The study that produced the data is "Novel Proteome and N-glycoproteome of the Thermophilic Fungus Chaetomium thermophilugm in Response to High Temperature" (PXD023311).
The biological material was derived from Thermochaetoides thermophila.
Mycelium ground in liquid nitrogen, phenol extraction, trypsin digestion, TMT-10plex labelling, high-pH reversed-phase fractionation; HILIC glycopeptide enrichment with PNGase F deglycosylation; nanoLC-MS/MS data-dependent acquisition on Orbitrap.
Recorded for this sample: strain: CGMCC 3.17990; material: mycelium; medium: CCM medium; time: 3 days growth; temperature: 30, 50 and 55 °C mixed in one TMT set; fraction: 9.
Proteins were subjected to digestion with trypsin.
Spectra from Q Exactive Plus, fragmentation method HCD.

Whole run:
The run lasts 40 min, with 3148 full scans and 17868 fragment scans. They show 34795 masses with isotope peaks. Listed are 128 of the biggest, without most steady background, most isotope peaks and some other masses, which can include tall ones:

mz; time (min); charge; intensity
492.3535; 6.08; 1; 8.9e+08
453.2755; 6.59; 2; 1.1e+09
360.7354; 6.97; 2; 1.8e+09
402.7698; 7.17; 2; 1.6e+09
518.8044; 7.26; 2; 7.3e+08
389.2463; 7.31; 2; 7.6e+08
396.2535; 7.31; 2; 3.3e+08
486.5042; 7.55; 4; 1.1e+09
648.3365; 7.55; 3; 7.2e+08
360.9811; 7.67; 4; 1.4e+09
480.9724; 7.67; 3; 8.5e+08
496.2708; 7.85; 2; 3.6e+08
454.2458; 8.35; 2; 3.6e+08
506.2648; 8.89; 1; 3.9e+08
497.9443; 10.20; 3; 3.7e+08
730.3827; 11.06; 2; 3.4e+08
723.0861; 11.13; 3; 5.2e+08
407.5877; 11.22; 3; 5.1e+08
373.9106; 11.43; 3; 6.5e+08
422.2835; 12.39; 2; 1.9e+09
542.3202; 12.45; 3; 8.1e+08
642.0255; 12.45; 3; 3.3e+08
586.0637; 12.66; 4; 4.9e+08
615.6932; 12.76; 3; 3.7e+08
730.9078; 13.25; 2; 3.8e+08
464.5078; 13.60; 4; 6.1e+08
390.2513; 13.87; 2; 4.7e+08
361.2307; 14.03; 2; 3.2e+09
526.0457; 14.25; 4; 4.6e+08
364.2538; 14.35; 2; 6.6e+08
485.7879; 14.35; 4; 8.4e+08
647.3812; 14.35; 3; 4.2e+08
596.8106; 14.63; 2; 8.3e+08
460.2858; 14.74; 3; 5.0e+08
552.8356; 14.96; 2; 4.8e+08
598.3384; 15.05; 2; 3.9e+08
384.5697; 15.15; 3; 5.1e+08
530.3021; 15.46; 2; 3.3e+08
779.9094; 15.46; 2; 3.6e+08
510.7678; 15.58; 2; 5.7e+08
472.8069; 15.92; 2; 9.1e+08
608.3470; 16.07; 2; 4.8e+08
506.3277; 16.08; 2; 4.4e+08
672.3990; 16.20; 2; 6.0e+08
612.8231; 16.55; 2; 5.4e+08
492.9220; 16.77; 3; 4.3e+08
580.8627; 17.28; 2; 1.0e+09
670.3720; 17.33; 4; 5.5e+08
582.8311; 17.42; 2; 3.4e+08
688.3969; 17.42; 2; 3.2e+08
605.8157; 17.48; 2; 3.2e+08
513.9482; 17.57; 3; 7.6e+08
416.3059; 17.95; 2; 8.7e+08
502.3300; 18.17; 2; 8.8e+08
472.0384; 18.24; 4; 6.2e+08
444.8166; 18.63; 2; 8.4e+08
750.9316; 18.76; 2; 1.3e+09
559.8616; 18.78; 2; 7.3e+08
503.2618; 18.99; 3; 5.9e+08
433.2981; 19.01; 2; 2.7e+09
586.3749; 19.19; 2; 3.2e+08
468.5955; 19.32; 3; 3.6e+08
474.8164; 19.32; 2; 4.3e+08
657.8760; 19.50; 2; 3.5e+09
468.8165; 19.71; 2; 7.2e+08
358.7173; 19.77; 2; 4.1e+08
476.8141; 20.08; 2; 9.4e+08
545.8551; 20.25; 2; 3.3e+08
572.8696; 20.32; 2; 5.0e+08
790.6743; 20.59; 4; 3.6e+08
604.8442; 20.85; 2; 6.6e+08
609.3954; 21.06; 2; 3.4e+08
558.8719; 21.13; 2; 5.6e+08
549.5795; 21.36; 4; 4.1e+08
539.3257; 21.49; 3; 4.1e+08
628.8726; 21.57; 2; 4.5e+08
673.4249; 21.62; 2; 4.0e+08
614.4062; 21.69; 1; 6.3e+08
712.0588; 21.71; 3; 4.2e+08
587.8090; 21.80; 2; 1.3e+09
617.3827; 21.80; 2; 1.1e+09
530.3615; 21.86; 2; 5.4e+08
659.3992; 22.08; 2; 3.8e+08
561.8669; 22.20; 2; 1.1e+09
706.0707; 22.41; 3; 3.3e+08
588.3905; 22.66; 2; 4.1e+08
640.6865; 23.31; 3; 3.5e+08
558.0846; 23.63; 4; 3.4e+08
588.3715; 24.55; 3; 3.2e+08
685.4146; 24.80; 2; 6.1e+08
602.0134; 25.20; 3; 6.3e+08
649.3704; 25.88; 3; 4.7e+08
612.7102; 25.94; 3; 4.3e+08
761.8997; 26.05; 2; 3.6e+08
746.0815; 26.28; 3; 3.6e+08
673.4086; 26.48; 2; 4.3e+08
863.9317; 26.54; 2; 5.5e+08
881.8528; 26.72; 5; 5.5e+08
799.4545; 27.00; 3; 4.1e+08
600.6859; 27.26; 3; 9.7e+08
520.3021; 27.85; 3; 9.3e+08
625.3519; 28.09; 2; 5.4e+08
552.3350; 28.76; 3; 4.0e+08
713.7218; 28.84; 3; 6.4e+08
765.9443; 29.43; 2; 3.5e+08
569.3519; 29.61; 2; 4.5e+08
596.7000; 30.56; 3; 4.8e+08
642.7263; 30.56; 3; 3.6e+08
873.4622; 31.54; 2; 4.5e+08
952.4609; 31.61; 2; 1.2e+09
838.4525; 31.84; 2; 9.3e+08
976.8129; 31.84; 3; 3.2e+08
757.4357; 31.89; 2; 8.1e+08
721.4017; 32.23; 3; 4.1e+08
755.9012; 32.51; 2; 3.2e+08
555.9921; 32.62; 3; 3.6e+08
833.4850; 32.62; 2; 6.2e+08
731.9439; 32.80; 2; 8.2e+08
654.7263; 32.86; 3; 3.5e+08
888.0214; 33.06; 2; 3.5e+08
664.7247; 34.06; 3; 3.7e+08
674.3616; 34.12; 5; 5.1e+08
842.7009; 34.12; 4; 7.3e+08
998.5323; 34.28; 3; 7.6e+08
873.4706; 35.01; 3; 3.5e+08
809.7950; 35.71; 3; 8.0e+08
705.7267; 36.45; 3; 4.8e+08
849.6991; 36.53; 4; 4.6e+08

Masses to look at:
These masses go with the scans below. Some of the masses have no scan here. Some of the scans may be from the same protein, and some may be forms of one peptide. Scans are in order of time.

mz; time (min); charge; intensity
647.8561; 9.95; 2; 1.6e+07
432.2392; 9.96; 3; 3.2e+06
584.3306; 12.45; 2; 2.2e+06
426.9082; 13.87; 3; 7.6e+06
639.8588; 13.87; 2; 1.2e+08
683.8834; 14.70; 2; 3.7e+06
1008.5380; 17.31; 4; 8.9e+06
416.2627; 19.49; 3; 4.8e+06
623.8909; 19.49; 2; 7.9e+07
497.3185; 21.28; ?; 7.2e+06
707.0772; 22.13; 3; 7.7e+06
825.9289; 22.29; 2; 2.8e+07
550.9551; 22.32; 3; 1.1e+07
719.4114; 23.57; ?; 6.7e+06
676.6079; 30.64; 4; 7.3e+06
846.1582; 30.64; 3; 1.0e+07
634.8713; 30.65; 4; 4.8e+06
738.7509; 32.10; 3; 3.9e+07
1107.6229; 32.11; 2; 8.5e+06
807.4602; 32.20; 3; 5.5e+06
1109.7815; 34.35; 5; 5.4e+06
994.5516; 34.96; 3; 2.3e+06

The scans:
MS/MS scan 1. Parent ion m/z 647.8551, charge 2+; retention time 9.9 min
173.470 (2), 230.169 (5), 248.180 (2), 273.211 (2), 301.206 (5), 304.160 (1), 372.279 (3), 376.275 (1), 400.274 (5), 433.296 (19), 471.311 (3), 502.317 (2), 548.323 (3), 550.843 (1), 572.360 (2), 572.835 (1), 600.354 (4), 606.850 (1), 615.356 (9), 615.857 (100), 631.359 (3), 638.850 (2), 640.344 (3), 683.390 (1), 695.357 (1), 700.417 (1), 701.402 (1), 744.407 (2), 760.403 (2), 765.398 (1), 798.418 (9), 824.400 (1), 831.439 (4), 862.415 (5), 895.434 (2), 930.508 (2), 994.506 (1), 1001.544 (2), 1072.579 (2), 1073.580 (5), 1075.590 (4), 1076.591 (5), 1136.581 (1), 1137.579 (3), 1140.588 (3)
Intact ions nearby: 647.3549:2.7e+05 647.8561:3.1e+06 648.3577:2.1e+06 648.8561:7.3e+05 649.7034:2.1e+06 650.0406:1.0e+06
Candidate: (tmt)-AVAEM(ox)N(deam)GK(tmt)
Confidence: 0.99
Competing matches: none close
Assignments: 376.275 (y1), 433.296 (y2), 548.323 (y3), 695.357 (y4), 824.400 (y5), 895.434 (y6), 994.506 (y7), 301.206 (b1), 400.274 (b2), 471.311 (b3), 600.354 (b4), 862.415 (b6), 631.359 (y4-CH4SO), 760.403 (y5-CH4SO), 831.439 (y6-CH4SO), 930.508 (y7-CH4SO), 683.390 (b5-CH4SO), 798.418 (b6-CH4SO), 273.211 (a1), 372.279 (a2), 572.360 (a4), 615.857 (p-CH4SO++), 638.850 (p-H2O++), 230.169 (intact tag)

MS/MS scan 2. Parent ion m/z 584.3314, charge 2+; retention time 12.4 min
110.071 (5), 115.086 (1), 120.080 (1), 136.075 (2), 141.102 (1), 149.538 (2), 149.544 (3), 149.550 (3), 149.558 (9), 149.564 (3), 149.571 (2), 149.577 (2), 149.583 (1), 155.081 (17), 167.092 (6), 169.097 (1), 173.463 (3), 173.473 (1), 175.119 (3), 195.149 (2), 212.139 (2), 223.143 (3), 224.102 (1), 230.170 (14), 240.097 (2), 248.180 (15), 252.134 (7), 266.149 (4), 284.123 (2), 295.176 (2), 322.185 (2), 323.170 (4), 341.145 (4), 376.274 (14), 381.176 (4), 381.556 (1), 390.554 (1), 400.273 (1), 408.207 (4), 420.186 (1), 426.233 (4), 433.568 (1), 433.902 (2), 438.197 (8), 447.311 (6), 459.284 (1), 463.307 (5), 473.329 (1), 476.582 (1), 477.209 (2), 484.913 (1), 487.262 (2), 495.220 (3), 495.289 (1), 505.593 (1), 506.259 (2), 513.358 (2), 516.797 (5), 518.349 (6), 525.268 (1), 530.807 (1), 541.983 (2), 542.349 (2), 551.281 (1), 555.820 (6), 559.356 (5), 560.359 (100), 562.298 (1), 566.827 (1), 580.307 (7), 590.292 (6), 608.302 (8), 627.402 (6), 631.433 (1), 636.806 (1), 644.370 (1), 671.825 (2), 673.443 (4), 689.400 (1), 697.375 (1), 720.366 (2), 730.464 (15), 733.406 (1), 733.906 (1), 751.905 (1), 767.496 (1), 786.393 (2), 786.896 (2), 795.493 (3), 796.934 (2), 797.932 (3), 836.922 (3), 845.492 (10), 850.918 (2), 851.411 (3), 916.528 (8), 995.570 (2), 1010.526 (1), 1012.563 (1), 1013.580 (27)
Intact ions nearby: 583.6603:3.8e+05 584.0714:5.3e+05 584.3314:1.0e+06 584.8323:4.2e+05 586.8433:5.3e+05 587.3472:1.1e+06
Candidate: GPPADGIPSK(tmt)
Confidence: 0.99
Competing matches: none close
Assignments: 376.274 (y1), 463.307 (y2), 560.359 (y3), 673.443 (y4), 730.464 (y5), 845.492 (y6), 916.528 (y7), 1013.580 (y8), 555.820 (y9++), 155.081 (b2), 252.134 (b3), 323.170 (b4), 438.197 (b5), 495.220 (b6), 608.302 (b7), 542.349 (y3-H2O), 995.570 (y8-H2O), 420.186 (b5-H2O), 477.209 (b6-H2O), 590.292 (b7-H2O), 295.176 (a4), 580.307 (a7), 141.102 (int(PA-CO)), 169.097 (int(PA)), 266.149 (int(PPA)), 284.123 (int(PAD)), 341.145 (int(PADG)), 381.176 (int(PPAD)), 551.281 (int(PPADGI)), 230.170 (intact tag)

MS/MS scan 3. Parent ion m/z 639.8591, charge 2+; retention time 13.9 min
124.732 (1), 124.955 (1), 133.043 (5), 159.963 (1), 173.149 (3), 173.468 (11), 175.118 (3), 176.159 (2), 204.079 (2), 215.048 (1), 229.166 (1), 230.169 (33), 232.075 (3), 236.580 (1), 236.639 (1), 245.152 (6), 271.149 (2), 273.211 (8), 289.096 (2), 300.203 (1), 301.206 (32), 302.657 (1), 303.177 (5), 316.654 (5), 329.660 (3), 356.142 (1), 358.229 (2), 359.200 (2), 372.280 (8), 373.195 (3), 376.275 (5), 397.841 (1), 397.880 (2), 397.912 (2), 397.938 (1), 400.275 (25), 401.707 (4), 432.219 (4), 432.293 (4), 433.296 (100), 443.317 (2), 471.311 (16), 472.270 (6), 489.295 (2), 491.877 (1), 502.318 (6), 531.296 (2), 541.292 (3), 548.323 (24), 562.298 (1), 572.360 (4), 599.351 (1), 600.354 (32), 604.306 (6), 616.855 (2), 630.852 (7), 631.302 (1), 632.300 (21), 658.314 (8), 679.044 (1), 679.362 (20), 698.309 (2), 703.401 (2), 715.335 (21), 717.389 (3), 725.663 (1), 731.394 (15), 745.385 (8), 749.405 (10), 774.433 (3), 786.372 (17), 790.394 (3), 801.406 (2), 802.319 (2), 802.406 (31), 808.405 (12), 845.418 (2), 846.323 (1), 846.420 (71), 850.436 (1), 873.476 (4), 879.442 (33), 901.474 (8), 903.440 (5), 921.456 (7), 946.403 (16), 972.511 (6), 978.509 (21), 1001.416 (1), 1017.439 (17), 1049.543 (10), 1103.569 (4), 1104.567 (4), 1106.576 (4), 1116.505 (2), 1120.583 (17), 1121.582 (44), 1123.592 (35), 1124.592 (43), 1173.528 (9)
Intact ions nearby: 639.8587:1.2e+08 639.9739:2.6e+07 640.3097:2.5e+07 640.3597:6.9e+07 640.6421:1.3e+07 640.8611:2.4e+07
Against scan 1, the neutral mass is about 15.99 Da lighter. Recurring here: scan 1's b1, b2, b3, b4, y1, y2 and y3. Moved by the same mass: scan 1's b6 to 846.420, y4 to 679.362, y5 to 808.405, y6 to 879.442, y7 to 978.509.
Candidate: (tmt)-AVAEMN(deam)GK(tmt)
Confidence: 0.99
Competing matches: none close
Assignments: 376.275 (y1), 433.296 (y2), 548.323 (y3), 679.362 (y4), 808.405 (y5), 879.442 (y6), 978.509 (y7), 301.206 (b1), 400.275 (b2), 471.311 (b3), 600.354 (b4), 731.394 (b5), 846.420 (b6), 903.440 (b7), 531.296 (y3-NH3), 790.394 (y5-H2O), 273.211 (a1), 372.280 (a2), 443.317 (a3), 572.360 (a4), 703.401 (a5), 630.852 (p-H2O++), 230.169 (intact tag)

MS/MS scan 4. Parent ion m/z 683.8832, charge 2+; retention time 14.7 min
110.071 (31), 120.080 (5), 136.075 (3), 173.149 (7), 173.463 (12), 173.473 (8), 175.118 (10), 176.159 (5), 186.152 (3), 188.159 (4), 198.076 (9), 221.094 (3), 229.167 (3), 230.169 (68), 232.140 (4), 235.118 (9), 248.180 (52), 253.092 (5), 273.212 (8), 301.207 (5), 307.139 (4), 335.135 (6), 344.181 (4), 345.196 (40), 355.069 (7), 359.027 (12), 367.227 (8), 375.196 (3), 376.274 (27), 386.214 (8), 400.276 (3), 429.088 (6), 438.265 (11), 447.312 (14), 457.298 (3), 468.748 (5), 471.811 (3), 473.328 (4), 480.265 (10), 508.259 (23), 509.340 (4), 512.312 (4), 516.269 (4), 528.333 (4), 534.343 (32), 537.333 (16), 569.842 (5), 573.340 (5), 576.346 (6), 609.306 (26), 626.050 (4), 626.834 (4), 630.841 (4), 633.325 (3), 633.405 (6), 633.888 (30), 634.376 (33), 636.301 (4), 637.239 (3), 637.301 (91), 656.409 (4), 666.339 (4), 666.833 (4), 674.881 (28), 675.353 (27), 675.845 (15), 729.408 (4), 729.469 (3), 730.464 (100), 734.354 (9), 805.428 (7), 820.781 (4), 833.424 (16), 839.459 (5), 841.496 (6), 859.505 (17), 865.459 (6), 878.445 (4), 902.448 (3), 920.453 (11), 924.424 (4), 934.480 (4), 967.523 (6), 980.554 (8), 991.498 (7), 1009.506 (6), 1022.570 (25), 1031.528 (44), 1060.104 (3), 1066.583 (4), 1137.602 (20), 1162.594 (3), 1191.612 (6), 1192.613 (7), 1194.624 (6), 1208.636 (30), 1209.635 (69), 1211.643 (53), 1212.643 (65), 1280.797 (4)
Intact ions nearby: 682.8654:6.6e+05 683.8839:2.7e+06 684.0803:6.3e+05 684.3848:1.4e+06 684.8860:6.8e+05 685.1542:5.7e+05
Candidate: (tmt)-DYQ(deam)PVSAK(tmt)
Confidence: 0.99
Competing matches: none close
Assignments: 376.274 (y1), 447.312 (y2), 534.343 (y3), 633.405 (y4), 730.464 (y5), 859.505 (y6), 1022.570 (y7), 345.196 (b1), 508.259 (b2), 637.301 (b3), 734.354 (b4), 833.424 (b5), 920.453 (b6), 991.498 (b7), 841.496 (y6-H2O), 902.448 (b6-H2O), 480.265 (a2), 609.306 (a3), 805.428 (a5), 674.881 (p-H2O++), 136.075 (imm(Y)), 230.169 (intact tag)

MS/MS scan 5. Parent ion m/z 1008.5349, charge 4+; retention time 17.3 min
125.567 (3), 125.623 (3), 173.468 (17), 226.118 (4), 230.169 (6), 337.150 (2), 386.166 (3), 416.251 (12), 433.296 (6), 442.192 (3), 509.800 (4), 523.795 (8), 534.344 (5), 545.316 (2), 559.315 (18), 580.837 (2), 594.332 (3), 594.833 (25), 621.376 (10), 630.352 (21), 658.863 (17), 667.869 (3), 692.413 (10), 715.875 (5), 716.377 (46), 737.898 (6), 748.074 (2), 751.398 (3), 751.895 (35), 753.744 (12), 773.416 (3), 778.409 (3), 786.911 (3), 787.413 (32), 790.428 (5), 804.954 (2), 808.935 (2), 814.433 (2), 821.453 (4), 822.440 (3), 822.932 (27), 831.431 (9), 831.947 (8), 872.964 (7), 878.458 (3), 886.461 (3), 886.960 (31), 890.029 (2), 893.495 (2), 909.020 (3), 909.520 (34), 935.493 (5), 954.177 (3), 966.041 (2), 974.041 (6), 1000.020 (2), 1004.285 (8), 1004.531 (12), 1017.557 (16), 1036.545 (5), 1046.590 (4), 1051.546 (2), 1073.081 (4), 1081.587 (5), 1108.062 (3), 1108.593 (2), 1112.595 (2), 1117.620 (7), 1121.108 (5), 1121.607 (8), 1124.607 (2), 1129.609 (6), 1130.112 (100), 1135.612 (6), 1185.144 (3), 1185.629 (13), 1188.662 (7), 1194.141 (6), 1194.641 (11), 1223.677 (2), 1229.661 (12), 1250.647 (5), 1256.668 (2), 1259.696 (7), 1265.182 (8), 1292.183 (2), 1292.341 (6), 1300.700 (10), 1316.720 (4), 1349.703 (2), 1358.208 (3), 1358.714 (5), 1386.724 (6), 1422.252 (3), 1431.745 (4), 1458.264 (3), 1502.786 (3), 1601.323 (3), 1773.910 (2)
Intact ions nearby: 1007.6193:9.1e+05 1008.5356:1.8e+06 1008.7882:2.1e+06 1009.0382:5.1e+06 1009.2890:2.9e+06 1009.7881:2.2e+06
Candidate: (tmt)-K(tmt)EDSGAAAAGN(deam)AAAQPQSEPLK(tmt)DVTNEASTGK(tmt)
Confidence: 0.99
Competing matches: none close
Assignments: 433.296 (y2), 534.344 (y3), 621.376 (y4), 692.413 (y5), 821.453 (y6), 935.493 (y7), 1036.545 (y8), 1135.612 (y9), 1250.647 (y10), 909.520 (y13++), 974.041 (y14++), 1017.557 (y15++), 1081.587 (y16++), 1130.112 (y17++), 753.744 (y17+++), 1194.141 (y18++), 1229.661 (y19++), 1265.182 (y20++), 1300.700 (y21++), 1358.208 (y22++), 1386.724 (y23++), 1422.252 (y24++), 416.251 (b3++), 1046.590 (b6), 523.795 (b6++), 1117.620 (b7), 559.315 (b7++), 1188.662 (b8), 594.833 (b8++), 1259.696 (b9), 630.352 (b9++), 1316.720 (b10), 658.863 (b10++), 1431.745 (b11), 716.377 (b11++), 1502.786 (b12), 751.895 (b12++), 787.413 (b13++), 822.932 (b14++), 886.960 (b15++), 1073.081 (y16-NH3++), 1121.108 (y17-H2O++), 1121.607 (y17-NH3++), 1185.144 (y18-H2O++), 1185.629 (y18-NH3++), 1256.668 (y20-NH3++), 1292.183 (y21-NH3++), 1349.703 (y22-NH3++), 778.409 (b13-H2O++), 1004.285 (p-NH3++++), 226.118 (int(QP)), 442.192 (int(PQSE)), 230.169 (intact tag), 1004.531 (p-NH3++++ isotope), 1194.641 (y18++ isotope), 1358.714 (y22++ isotope)

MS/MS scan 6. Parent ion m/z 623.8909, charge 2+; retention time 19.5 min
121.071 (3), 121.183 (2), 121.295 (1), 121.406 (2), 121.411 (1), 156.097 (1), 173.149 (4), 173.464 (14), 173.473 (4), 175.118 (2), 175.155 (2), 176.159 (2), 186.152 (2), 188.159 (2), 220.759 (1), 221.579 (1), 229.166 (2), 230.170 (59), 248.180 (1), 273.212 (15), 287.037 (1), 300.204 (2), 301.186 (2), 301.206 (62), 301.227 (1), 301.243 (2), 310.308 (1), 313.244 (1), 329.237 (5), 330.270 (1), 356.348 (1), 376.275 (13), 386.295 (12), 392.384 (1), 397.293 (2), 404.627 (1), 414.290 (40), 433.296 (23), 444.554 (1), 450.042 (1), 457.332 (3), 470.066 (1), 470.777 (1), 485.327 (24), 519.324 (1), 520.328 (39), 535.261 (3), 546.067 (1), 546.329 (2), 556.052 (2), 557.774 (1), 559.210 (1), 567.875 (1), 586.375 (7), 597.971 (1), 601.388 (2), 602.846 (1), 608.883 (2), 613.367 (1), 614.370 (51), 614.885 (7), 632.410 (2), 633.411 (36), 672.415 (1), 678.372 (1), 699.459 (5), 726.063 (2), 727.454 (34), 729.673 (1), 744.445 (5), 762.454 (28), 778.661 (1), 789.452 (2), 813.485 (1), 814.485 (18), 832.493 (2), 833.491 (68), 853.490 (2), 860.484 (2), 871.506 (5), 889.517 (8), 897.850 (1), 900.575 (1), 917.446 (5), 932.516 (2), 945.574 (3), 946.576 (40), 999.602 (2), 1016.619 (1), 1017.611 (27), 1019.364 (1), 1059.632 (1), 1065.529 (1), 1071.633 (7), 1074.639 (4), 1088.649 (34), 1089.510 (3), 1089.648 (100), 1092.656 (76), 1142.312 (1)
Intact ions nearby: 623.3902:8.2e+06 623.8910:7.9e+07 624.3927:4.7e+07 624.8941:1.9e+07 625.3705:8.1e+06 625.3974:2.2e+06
Candidate: (tmt)-AIAELSGK(tmt)
Confidence: 0.99
Competing matches: none close
Assignments: 376.275 (y1), 433.296 (y2), 520.328 (y3), 633.411 (y4), 762.454 (y5), 833.491 (y6), 946.576 (y7), 301.206 (b1), 414.290 (b2), 485.327 (b3), 614.370 (b4), 727.454 (b5), 814.485 (b6), 871.506 (b7), 744.445 (y5-H2O), 853.490 (b7-H2O), 273.212 (a1), 386.295 (a2), 457.332 (a3), 586.375 (a4), 699.459 (a5), 614.885 (p-H2O++), 230.170 (intact tag)

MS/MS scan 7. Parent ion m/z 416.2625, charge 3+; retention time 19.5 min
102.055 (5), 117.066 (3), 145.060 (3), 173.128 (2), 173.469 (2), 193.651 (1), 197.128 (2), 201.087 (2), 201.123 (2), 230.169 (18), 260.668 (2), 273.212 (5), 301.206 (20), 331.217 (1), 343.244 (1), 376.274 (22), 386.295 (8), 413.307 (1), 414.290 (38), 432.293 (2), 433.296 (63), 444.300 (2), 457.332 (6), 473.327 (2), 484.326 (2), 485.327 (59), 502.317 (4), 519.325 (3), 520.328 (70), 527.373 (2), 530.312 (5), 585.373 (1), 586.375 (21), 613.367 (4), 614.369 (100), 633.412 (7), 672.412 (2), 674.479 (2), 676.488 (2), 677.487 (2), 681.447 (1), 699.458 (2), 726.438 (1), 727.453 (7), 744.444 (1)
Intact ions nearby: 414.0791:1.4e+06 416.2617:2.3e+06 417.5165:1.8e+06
The same neutral mass as scan 6, in a different charge state and at about the same time. Shared peaks include scan 6's b2, b3, b4, b5, y1, y2, y3 and y4.
Candidate: (tmt)-AIAELSGK(tmt)
Confidence: 0.99
Competing matches: none close
Assignments: 376.274 (y1), 433.296 (y2), 520.328 (y3), 260.668 (y3++), 633.412 (y4), 301.206 (b1), 414.290 (b2), 485.327 (b3), 614.369 (b4), 727.453 (b5), 502.317 (y3-H2O), 744.444 (y5-H2O), 273.212 (a1), 386.295 (a2), 457.332 (a3), 586.375 (a4), 699.458 (a5), 117.066 (int(SG-CO)), 145.060 (int(SG)), 173.128 (int(LS-CO)), 201.087 (int(AE)), 201.123 (int(LS)), 102.055 (imm(E)), 230.169 (intact tag)

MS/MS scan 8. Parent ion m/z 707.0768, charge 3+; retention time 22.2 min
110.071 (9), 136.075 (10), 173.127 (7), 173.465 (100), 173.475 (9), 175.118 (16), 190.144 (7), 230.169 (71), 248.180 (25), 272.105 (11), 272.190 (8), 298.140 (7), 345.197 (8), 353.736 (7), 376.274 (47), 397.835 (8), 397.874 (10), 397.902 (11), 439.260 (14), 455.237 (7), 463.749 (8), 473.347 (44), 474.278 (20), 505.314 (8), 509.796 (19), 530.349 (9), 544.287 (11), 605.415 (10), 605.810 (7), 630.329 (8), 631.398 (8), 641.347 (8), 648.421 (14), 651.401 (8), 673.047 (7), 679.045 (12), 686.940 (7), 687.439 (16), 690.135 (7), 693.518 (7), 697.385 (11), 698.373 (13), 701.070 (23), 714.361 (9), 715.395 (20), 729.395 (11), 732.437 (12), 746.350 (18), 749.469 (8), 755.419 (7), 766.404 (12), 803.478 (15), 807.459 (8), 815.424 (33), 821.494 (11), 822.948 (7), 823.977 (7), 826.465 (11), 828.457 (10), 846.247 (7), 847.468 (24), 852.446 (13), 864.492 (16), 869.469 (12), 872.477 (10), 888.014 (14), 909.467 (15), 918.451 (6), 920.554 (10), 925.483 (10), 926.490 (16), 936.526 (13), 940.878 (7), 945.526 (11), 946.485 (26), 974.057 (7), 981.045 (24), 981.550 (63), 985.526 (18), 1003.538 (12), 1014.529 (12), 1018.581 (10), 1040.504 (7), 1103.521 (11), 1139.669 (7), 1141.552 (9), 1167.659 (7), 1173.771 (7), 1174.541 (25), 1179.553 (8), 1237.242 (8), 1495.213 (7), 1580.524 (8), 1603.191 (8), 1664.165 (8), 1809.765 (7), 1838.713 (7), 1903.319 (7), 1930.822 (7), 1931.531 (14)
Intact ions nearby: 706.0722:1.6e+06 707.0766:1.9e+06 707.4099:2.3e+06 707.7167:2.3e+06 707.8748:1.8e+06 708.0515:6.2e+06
Candidate: (tmt)-DGAASDAELDK(tmt)LVK(tmt)
Confidence: 0.99
Competing matches: none close
Assignments: 376.274 (y1), 473.347 (y4++), 687.439 (y8++), 823.977 (y11++), 888.014 (y13++), 345.197 (b1), 544.287 (b4), 746.350 (b6), 1174.541 (b10), 766.404 (b11++), 822.948 (b12++), 872.477 (b13++), 455.237 (b3-H2O), 701.070 (p-H2O+++), 230.169 (intact tag)

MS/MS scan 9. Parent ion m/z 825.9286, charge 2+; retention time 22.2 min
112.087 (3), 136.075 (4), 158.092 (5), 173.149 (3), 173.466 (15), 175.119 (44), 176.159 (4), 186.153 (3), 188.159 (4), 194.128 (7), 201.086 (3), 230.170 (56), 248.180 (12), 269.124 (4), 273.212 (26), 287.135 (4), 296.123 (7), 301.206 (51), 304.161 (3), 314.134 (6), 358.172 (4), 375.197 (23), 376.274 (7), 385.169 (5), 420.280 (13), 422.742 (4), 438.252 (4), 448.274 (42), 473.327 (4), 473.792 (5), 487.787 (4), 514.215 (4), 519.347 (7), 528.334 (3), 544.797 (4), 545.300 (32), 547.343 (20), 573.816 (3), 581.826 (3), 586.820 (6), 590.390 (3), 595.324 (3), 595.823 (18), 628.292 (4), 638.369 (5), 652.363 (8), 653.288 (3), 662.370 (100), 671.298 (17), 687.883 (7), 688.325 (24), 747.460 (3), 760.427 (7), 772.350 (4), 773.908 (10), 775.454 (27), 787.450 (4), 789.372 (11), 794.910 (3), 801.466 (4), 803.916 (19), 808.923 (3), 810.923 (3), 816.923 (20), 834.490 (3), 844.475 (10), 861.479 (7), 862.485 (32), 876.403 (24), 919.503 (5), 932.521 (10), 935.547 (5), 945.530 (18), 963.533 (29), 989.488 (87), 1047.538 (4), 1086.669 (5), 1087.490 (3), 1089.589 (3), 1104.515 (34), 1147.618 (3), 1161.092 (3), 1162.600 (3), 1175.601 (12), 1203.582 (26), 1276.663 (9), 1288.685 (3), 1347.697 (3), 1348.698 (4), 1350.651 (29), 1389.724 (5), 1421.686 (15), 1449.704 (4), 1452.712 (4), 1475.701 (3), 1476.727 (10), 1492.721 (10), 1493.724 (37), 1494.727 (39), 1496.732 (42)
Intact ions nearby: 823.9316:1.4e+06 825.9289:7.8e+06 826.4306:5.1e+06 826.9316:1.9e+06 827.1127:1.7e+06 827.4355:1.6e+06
Candidate: (tmt)-AFVDLSTPSEAER
Confidence: 0.99
Competing matches: none close
Assignments: 175.119 (y1), 304.161 (y2), 375.197 (y3), 688.325 (y6), 789.372 (y7), 876.403 (y8), 989.488 (y9), 1104.515 (y10), 1203.582 (y11), 1350.651 (y12), 301.206 (b1), 448.274 (b2), 547.343 (b3), 662.370 (b4), 775.454 (b5), 862.485 (b6), 963.533 (b7), 1147.618 (b9), 1276.663 (b10), 1347.697 (b11), 1476.727 (b12), 158.092 (y1-NH3), 287.135 (y2-NH3), 358.172 (y3-NH3), 671.298 (y6-NH3), 772.350 (y7-NH3), 1087.490 (y10-NH3), 844.475 (b6-H2O), 945.530 (b7-H2O), 273.212 (a1), 420.280 (a2), 519.347 (a3), 747.460 (a5), 834.490 (a6), 816.923 (p-H2O++), 201.086 (int(EA)), 296.123 (int(PSE-H2O)), 314.134 (int(PSE)), 385.169 (int(PSEA)), 514.215 (int(PSEAE)), 112.087 (imm(R-NH3)), 230.170 (intact tag), 1348.698 (b11 isotope)

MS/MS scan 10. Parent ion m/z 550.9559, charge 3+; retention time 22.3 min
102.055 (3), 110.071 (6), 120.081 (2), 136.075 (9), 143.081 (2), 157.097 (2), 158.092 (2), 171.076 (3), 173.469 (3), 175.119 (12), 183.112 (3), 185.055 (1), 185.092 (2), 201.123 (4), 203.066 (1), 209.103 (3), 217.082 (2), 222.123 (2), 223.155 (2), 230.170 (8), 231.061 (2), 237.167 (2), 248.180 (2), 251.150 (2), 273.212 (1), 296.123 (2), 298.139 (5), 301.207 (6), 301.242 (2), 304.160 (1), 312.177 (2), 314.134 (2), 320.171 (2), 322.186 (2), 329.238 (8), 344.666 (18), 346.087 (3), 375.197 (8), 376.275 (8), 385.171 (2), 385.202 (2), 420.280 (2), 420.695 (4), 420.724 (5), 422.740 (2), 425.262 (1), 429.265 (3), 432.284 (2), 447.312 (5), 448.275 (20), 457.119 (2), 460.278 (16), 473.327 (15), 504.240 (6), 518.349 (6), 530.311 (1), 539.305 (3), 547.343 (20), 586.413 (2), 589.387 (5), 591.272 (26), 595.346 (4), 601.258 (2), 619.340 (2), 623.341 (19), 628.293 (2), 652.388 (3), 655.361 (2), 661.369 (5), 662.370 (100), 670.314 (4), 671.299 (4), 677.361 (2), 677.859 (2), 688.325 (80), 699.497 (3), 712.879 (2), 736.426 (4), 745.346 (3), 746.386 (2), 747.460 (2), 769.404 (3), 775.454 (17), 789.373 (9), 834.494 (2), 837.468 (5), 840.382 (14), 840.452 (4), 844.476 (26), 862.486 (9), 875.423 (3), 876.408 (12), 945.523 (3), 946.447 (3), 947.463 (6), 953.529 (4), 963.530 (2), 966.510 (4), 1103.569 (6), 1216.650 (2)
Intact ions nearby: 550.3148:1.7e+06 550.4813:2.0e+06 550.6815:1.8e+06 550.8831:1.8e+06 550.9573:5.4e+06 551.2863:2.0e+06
Same neutral mass as scan 9, in a different charge state and at about the same time. Recurring here: that scan's b6, b7, y1, y2, y3, y6, y7 and y8.
Candidate: (tmt)-AFVDLSTPSEAER
Confidence: 0.99
Competing matches: none close
Assignments: 175.119 (y1), 304.160 (y2), 375.197 (y3), 504.240 (y4), 591.272 (y5), 688.325 (y6), 344.666 (y6++), 789.373 (y7), 876.408 (y8), 301.207 (b1), 448.275 (b2), 547.343 (b3), 662.370 (b4), 775.454 (b5), 862.486 (b6), 963.530 (b7), 158.092 (y1-NH3), 670.314 (y6-H2O), 671.299 (y6-NH3), 844.476 (b6-H2O), 945.523 (b7-H2O), 273.212 (a1), 420.280 (a2), 747.460 (a5), 834.494 (a6), 157.097 (int(PS-CO)), 183.112 (int(LS-H2O)), 185.092 (int(PS)), 201.123 (int(LS)), 217.082 (int(SE)), 296.123 (int(PSE-H2O)), 314.134 (int(PSE)), 385.171 (int(PSEA)), 102.055 (imm(E)), 120.081 (imm(F)), 230.170 (intact tag)

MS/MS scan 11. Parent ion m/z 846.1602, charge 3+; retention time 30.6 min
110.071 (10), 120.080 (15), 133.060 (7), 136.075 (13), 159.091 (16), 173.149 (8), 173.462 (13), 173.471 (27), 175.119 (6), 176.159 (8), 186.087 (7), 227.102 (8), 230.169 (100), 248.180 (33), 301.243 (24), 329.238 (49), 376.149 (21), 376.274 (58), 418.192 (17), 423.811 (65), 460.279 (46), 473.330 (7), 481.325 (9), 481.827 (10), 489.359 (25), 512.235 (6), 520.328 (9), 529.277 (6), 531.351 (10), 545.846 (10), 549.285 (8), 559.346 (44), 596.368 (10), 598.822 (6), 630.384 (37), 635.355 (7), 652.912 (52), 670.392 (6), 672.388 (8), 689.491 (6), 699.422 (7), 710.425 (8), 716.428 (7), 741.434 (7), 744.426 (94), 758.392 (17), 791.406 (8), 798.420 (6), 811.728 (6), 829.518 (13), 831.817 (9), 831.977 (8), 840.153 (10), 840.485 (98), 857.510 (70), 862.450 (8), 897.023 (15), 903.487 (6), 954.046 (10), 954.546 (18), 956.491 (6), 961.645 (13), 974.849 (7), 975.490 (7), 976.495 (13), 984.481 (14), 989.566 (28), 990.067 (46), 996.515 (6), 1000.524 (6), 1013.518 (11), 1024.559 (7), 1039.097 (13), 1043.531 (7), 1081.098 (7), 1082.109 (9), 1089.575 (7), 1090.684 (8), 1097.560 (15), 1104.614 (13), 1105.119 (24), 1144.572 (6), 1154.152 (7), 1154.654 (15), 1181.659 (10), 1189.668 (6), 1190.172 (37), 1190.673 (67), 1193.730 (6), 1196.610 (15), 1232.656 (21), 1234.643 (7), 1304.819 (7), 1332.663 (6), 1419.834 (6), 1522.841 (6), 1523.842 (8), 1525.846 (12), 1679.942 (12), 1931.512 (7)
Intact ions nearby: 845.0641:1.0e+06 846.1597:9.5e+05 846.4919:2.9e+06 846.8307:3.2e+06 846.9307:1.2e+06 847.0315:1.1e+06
Candidate: (tmt)-VMVANLPYDLTEDK(tmt)LK(tmt)
Confidence: 0.99
Competing matches: none close
Assignments: 376.274 (y1), 489.359 (y2), 423.811 (y3++), 961.645 (y4), 481.325 (y4++), 1090.684 (y5), 545.846 (y5++), 596.368 (y6++), 1304.819 (y7), 652.912 (y7++), 1419.834 (y8), 710.425 (y8++), 840.485 (y10++), 897.023 (y11++), 954.046 (y12++), 989.566 (y13++), 1039.097 (y14++), 1104.614 (y15++), 329.238 (b1), 460.279 (b2), 559.346 (b3), 630.384 (b4), 744.426 (b5), 857.510 (b6), 1232.656 (b9), 1024.559 (b14++), 1081.098 (b15++), 831.977 (y10-NH3++), 301.243 (a1), 531.351 (a3), 716.428 (a5), 829.518 (a6), 840.153 (p-H2O+++), 186.087 (int(AN)), 376.149 (int(PYD)), 136.075 (imm(Y)), 230.169 (intact tag), 481.827 (y4++ isotope), 954.546 (y12++ isotope), 990.067 (y13++ isotope), 1105.119 (y15++ isotope)

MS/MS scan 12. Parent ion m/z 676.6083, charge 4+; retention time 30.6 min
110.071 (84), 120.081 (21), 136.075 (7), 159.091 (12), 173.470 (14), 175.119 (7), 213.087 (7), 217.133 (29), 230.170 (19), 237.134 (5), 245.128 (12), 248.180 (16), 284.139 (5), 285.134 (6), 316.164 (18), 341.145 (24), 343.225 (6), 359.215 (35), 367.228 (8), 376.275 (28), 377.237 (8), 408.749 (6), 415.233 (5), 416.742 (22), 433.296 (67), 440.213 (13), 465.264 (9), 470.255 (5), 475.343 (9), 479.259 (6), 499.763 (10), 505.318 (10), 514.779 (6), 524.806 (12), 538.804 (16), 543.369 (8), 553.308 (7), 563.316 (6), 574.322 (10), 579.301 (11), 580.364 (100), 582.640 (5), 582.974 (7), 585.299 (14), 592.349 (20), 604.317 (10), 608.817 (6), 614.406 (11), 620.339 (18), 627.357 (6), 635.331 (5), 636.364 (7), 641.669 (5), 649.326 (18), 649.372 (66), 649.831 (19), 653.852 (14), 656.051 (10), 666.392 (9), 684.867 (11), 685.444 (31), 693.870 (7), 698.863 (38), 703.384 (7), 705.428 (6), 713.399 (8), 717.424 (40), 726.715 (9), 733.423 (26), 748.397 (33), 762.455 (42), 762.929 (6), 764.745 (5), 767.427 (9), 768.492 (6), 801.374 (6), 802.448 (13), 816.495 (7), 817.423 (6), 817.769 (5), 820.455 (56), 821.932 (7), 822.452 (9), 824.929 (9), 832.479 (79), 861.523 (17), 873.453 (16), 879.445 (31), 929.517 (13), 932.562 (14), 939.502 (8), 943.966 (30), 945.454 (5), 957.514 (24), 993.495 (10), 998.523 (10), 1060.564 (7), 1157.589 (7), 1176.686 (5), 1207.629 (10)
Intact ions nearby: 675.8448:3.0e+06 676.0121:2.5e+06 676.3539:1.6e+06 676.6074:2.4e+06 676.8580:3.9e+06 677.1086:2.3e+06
Candidate: (tmt)-FWGISHPDQVVFDEVHFGK(tmt) as its M+1 isotope
Confidence: 0.99
Competing matches: none close
Assignments: 376.275 (y1), 433.296 (y2), 580.364 (y3), 717.424 (y4), 359.215 (y4++), 816.495 (y5), 408.749 (y5++), 1060.564 (y7), 1207.629 (y8), 604.317 (y8++), 653.852 (y9++), 703.384 (y10++), 824.929 (y12++), 873.453 (y13++), 582.640 (y13+++), 377.237 (b1), 563.316 (b2), 620.339 (b3), 733.423 (b4), 820.455 (b5), 957.514 (b6), 479.259 (b6++), 585.299 (b8++), 649.326 (b9++), 698.863 (b10++), 748.397 (b11++), 821.932 (b12++), 879.445 (b13++), 943.966 (b14++), 993.495 (b15++), 802.448 (b5-H2O), 939.502 (b6-H2O), 470.255 (b6-H2O++), 592.349 (a3), 705.428 (a4), 929.517 (a6), 213.087 (int(PD)), 237.134 (int(VH)), 285.134 (int(HF)), 341.145 (int(PDQ)), 440.213 (int(PDQV)), 110.071 (imm(H)), 120.081 (imm(F)), 159.091 (imm(W)), 230.170 (intact tag), 582.974 (y13+++ isotope), 649.831 (b9++ isotope)

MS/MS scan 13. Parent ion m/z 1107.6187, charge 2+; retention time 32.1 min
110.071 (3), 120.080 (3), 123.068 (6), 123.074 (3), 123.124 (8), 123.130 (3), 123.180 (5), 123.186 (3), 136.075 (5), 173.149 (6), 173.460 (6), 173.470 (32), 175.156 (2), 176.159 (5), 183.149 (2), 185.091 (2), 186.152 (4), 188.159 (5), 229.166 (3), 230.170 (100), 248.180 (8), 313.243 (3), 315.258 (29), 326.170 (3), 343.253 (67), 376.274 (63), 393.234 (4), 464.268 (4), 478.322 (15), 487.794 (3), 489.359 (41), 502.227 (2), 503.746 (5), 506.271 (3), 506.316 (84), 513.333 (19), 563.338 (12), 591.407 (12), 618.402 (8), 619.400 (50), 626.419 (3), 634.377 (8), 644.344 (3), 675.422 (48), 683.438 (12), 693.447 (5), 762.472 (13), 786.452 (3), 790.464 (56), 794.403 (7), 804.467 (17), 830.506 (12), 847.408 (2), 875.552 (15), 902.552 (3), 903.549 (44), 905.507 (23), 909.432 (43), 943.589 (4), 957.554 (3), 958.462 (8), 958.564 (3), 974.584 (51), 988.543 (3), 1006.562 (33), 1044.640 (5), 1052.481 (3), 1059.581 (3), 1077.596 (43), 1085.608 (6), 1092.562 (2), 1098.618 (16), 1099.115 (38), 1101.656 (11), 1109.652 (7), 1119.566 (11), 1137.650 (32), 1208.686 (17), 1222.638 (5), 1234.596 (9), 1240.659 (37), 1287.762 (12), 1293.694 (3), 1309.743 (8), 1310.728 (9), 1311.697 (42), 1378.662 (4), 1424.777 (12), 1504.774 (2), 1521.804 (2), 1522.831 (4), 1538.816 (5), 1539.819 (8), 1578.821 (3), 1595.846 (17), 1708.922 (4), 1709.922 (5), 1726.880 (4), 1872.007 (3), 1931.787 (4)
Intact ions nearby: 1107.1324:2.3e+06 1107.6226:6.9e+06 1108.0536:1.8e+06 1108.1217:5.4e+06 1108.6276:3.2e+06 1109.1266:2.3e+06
Candidate: (tmt)-LYIGNLAYATTEGELK(tmt)
Confidence: 0.99
Competing matches: none close
Assignments: 376.274 (y1), 489.359 (y2), 618.402 (y3), 675.422 (y4), 804.467 (y5), 905.507 (y6), 1006.562 (y7), 1077.596 (y8), 1240.659 (y9), 1311.697 (y10), 1424.777 (y11), 1538.816 (y12), 1595.846 (y13), 1708.922 (y14), 343.253 (b1), 506.316 (b2), 619.400 (b3), 790.464 (b5), 903.549 (b6), 974.584 (b7), 1137.650 (b8), 1208.686 (b9), 1309.743 (b10), 1539.819 (b12), 786.452 (y5-H2O), 988.543 (y7-H2O), 1059.581 (y8-H2O), 1222.638 (y9-H2O), 1293.694 (y10-H2O), 957.554 (b7-NH3), 1521.804 (b12-H2O), 1578.821 (b13-H2O), 315.258 (a1), 478.322 (a2), 591.407 (a3), 762.472 (a5), 875.552 (a6), 1109.652 (a8), 1098.618 (p-H2O++), 1099.115 (p-NH3++), 136.075 (imm(Y)), 230.170 (intact tag), 958.564 (b7-NH3 isotope), 1709.922 (y14 isotope)

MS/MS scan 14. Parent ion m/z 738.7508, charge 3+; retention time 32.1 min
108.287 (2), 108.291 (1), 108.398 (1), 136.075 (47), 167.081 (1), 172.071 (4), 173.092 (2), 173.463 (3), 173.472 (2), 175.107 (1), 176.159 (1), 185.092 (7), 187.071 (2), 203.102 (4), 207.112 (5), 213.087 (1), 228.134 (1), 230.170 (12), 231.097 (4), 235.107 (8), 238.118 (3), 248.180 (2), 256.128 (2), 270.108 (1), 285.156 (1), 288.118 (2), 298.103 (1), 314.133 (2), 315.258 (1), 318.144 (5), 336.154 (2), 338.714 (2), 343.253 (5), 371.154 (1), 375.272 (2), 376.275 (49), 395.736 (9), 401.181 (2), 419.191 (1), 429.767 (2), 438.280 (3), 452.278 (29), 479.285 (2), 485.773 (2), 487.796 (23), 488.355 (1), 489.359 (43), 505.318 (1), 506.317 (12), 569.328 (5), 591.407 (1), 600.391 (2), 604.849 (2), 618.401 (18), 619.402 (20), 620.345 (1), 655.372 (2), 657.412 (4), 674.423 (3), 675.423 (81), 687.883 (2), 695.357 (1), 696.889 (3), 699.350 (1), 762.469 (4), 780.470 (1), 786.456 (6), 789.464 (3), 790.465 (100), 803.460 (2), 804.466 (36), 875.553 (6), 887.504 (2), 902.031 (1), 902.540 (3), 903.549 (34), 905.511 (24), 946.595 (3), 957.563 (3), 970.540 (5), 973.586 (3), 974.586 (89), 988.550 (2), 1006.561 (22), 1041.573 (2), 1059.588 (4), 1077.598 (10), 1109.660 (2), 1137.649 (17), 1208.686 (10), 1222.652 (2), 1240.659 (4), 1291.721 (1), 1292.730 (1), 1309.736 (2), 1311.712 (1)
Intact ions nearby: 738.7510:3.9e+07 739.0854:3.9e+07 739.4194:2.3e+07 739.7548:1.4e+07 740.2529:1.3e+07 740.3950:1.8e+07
The same neutral mass as scan 13, at another charge and at about the same time. Recurring here: scan 13's y2, y3, y4, y5, y6, y7, y8 and y9.
Candidate: (tmt)-LYIGNLAYATTEGELK(tmt)
Confidence: 0.99
Competing matches: none close
Assignments: 376.275 (y1), 489.359 (y2), 618.401 (y3), 675.423 (y4), 804.466 (y5), 905.511 (y6), 1006.561 (y7), 1077.598 (y8), 1240.659 (y9), 343.253 (b1), 506.317 (b2), 619.402 (b3), 790.465 (b5), 903.549 (b6), 974.586 (b7), 1137.649 (b8), 1208.686 (b9), 1309.736 (b10), 600.391 (y3-H2O), 657.412 (y4-H2O), 786.456 (y5-H2O), 887.504 (y6-H2O), 988.550 (y7-H2O), 1059.588 (y8-H2O), 1222.652 (y9-H2O), 957.563 (b7-NH3), 1291.721 (b10-H2O), 315.258 (a1), 591.407 (a3), 762.469 (a5), 875.553 (a6), 946.595 (a7), 1109.660 (a8), 172.071 (int(GN)), 173.092 (int(AT)), 175.107 (int(TT-CO)), 185.092 (int(TT-H2O)), 187.071 (int(EG)), 203.102 (int(TT)), 207.112 (int(AY-CO)), 213.087 (int(TE-H2O)), 228.134 (int(NL)), 231.097 (int(TE)), 235.107 (int(AY)), 270.108 (int(TEG-H2O)), 285.156 (int(IGN)), 288.118 (int(TEG)), 318.144 (int(YAT-H2O)), 336.154 (int(YAT)), 136.075 (imm(Y)), 230.170 (intact tag), 1292.730 (b10-H2O isotope)

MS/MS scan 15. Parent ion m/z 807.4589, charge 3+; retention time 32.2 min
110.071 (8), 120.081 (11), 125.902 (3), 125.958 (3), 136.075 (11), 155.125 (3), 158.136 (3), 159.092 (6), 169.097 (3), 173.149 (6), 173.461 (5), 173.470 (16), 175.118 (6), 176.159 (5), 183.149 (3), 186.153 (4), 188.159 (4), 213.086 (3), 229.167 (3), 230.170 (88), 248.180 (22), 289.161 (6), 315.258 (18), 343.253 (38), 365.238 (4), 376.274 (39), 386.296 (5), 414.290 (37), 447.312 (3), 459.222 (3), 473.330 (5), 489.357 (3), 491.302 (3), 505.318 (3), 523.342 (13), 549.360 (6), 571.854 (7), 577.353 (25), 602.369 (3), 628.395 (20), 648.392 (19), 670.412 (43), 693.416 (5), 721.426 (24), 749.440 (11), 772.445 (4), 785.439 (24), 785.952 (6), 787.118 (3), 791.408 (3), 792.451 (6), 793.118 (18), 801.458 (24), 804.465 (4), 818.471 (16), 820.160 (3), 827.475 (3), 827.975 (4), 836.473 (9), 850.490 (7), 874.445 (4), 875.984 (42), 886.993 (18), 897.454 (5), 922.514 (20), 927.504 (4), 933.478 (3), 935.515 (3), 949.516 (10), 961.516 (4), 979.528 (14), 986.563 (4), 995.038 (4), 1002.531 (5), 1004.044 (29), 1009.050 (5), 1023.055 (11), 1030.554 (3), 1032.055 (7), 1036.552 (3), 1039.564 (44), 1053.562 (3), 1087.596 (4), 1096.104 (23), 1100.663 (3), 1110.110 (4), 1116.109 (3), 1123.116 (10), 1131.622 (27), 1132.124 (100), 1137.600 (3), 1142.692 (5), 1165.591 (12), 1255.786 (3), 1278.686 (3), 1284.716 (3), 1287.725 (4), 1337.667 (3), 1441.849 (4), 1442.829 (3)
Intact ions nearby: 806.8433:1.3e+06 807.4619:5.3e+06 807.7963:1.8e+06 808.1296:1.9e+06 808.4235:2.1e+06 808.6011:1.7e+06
Candidate: (tmt)-LAYATTEGELK(tmt)DFFK(tmt)
Confidence: 0.99
Competing matches: none close
Assignments: 376.274 (y1), 523.342 (y2), 670.412 (y3), 785.439 (y4), 1142.692 (y5), 571.854 (y5++), 1255.786 (y6), 628.395 (y6++), 1441.849 (y8), 721.426 (y8++), 785.952 (y9++), 836.473 (y10++), 886.993 (y11++), 922.514 (y12++), 1004.044 (y13++), 1039.564 (y14++), 343.253 (b1), 414.290 (b2), 577.353 (b3), 648.392 (b4), 749.440 (b5), 850.490 (b6), 979.528 (b7), 1036.552 (b8), 1165.591 (b9), 1278.686 (b10), 818.471 (b11++), 875.984 (b12++), 949.516 (b13++), 1023.055 (b14++), 827.475 (y10-H2O++), 995.038 (y13-H2O++), 1030.554 (y14-H2O++), 961.516 (b7-H2O), 315.258 (a1), 386.296 (a2), 549.360 (a3), 1137.600 (a9), 801.458 (p-H2O+++), 120.081 (imm(F)), 136.075 (imm(Y)), 230.170 (intact tag), 827.975 (y10-H2O++ isotope)

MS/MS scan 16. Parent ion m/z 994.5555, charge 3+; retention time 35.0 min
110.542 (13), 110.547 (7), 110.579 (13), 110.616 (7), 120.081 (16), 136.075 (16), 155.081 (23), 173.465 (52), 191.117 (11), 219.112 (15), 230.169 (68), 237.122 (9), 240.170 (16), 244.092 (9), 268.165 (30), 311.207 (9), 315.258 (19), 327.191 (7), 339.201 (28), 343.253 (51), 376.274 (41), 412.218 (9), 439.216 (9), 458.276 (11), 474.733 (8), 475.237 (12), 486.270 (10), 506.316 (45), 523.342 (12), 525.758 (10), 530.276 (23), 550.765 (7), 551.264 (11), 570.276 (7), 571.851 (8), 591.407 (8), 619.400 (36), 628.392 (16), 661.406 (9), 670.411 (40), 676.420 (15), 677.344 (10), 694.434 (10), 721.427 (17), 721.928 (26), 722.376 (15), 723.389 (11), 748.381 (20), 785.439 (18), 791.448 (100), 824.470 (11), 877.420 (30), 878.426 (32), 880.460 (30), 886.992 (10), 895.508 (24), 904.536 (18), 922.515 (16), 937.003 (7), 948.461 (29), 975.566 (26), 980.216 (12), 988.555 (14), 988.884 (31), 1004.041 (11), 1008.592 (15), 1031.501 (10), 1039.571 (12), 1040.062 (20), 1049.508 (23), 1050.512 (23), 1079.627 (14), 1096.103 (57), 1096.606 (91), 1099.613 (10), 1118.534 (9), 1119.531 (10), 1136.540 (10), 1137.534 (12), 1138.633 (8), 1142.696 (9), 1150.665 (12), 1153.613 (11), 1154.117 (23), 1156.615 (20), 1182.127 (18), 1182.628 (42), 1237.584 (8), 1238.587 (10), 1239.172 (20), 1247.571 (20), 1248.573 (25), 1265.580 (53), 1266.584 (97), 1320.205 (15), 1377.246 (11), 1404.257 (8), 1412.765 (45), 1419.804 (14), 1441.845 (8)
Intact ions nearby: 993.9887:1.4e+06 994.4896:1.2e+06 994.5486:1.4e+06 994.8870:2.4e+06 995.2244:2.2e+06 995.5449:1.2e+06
Against scan 15, the neutral mass is about 561.29 Da heavier. Shared peaks include scan 15's y5++, y6++, y8, y8++, y11++, y12++, y13++ and y14++. Moved by the same mass, divided by the ion's charge: scan 15's b2 to 975.566 (b7 here), b3 to 1138.633 (b8 here), b12++ to 1156.615 (b17++ here).
Candidate: (tmt)-LYIGN(deam)LAYATTEGELK(tmt)DFFK(tmt)
Confidence: 0.99
Competing matches: none close
Assignments: 376.274 (y1), 523.342 (y2), 670.411 (y3), 785.439 (y4), 1142.696 (y5), 571.851 (y5++), 628.392 (y6++), 1441.845 (y8), 721.427 (y8++), 886.992 (y11++), 922.515 (y12++), 1004.041 (y13++), 1039.571 (y14++), 1096.103 (y15++), 1153.613 (y16++), 1182.127 (y17++), 1320.205 (y19++), 343.253 (b1), 506.316 (b2), 619.400 (b3), 676.420 (b4), 791.448 (b5), 904.536 (b6), 975.566 (b7), 1138.633 (b8), 1156.615 (b17++), 327.191 (y3-NH3++), 315.258 (a1), 591.407 (a3), 988.555 (p-H2O+++), 988.884 (p-NH3+++), 120.081 (imm(F)), 136.075 (imm(Y)), 230.169 (intact tag), 721.928 (y8++ isotope), 1096.606 (y15++ isotope), 1154.117 (y16++ isotope), 1182.628 (y17++ isotope)

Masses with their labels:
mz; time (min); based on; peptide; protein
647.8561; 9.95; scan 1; (tmt)-AVAEM(ox)N(deam)GK(tmt); RRM domain-containing protein (G0S6C7)
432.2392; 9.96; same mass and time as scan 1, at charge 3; (tmt)-AVAEM(ox)N(deam)GK(tmt); RRM domain-containing protein (G0S6C7)
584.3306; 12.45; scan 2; GPPADGIPSK(tmt); RRM domain-containing protein (G0S6C7)
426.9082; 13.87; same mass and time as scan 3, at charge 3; (tmt)-AVAEMN(deam)GK(tmt); RRM domain-containing protein (G0S6C7)
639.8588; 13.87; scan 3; (tmt)-AVAEMN(deam)GK(tmt); RRM domain-containing protein (G0S6C7)
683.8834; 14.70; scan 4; (tmt)-DYQ(deam)PVSAK(tmt); RRM domain-containing protein (G0S6C7)
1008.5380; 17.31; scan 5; (tmt)-K(tmt)EDSGAAAAGN(deam)AAAQPQSEPLK(tmt)DVTNEASTGK(tmt); RRM domain-containing protein (G0S6C7)
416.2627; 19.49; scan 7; (tmt)-AIAELSGK(tmt); RRM domain-containing protein (G0S6C7)
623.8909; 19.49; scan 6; (tmt)-AIAELSGK(tmt); RRM domain-containing protein (G0S6C7)
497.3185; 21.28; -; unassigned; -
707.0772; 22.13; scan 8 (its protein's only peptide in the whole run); (tmt)-DGAASDAELDK(tmt)LVK(tmt); Dolichyl-phosphate-mannose--protein mannosyltransferase (G0SET1) (rests on one peptide)
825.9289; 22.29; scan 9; (tmt)-AFVDLSTPSEAER; RRM domain-containing protein (G0S6C7)
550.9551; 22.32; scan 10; (tmt)-AFVDLSTPSEAER; RRM domain-containing protein (G0S6C7)
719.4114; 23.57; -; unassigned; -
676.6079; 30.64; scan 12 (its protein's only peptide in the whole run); (tmt)-FWGISHPDQVVFDEVHFGK(tmt) as its M+1 isotope; Dolichyl-phosphate-mannose--protein mannosyltransferase (G0SET1) (rests on one peptide)
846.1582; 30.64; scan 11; (tmt)-VMVANLPYDLTEDK(tmt)LK(tmt); RRM domain-containing protein (G0S6C7)
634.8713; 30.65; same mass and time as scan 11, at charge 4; (tmt)-VMVANLPYDLTEDK(tmt)LK(tmt); RRM domain-containing protein (G0S6C7)
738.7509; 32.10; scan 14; (tmt)-LYIGNLAYATTEGELK(tmt); RRM domain-containing protein (G0S6C7)
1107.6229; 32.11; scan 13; (tmt)-LYIGNLAYATTEGELK(tmt); RRM domain-containing protein (G0S6C7)
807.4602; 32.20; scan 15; (tmt)-LAYATTEGELK(tmt)DFFK(tmt); RRM domain-containing protein (G0S6C7)
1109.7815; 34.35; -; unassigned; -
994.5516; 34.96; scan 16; (tmt)-LYIGN(deam)LAYATTEGELK(tmt)DFFK(tmt); RRM domain-containing protein (G0S6C7)

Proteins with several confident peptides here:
- Scans 1, 2, 3, 4, 5, 6, 7, 9, 10, 11, 13, 14, 15 and 16: 10 peptides of RRM domain-containing protein (CTHT_0034440, G0S6C7, Chaetomium thermophilum). These scans cover residues 55-74, 96-116, 182-213, 232-241, 244-259, 264-271 and 311-318 of its 369 residues.
- Scans 8 and 12: 2 peptides of Dolichyl-phosphate-mannose--protein mannosyltransferase (CTHT_0059600, G0SET1, Chaetomium thermophilum). These scans cover residues 28-41 and 72-90 of its 784 residues.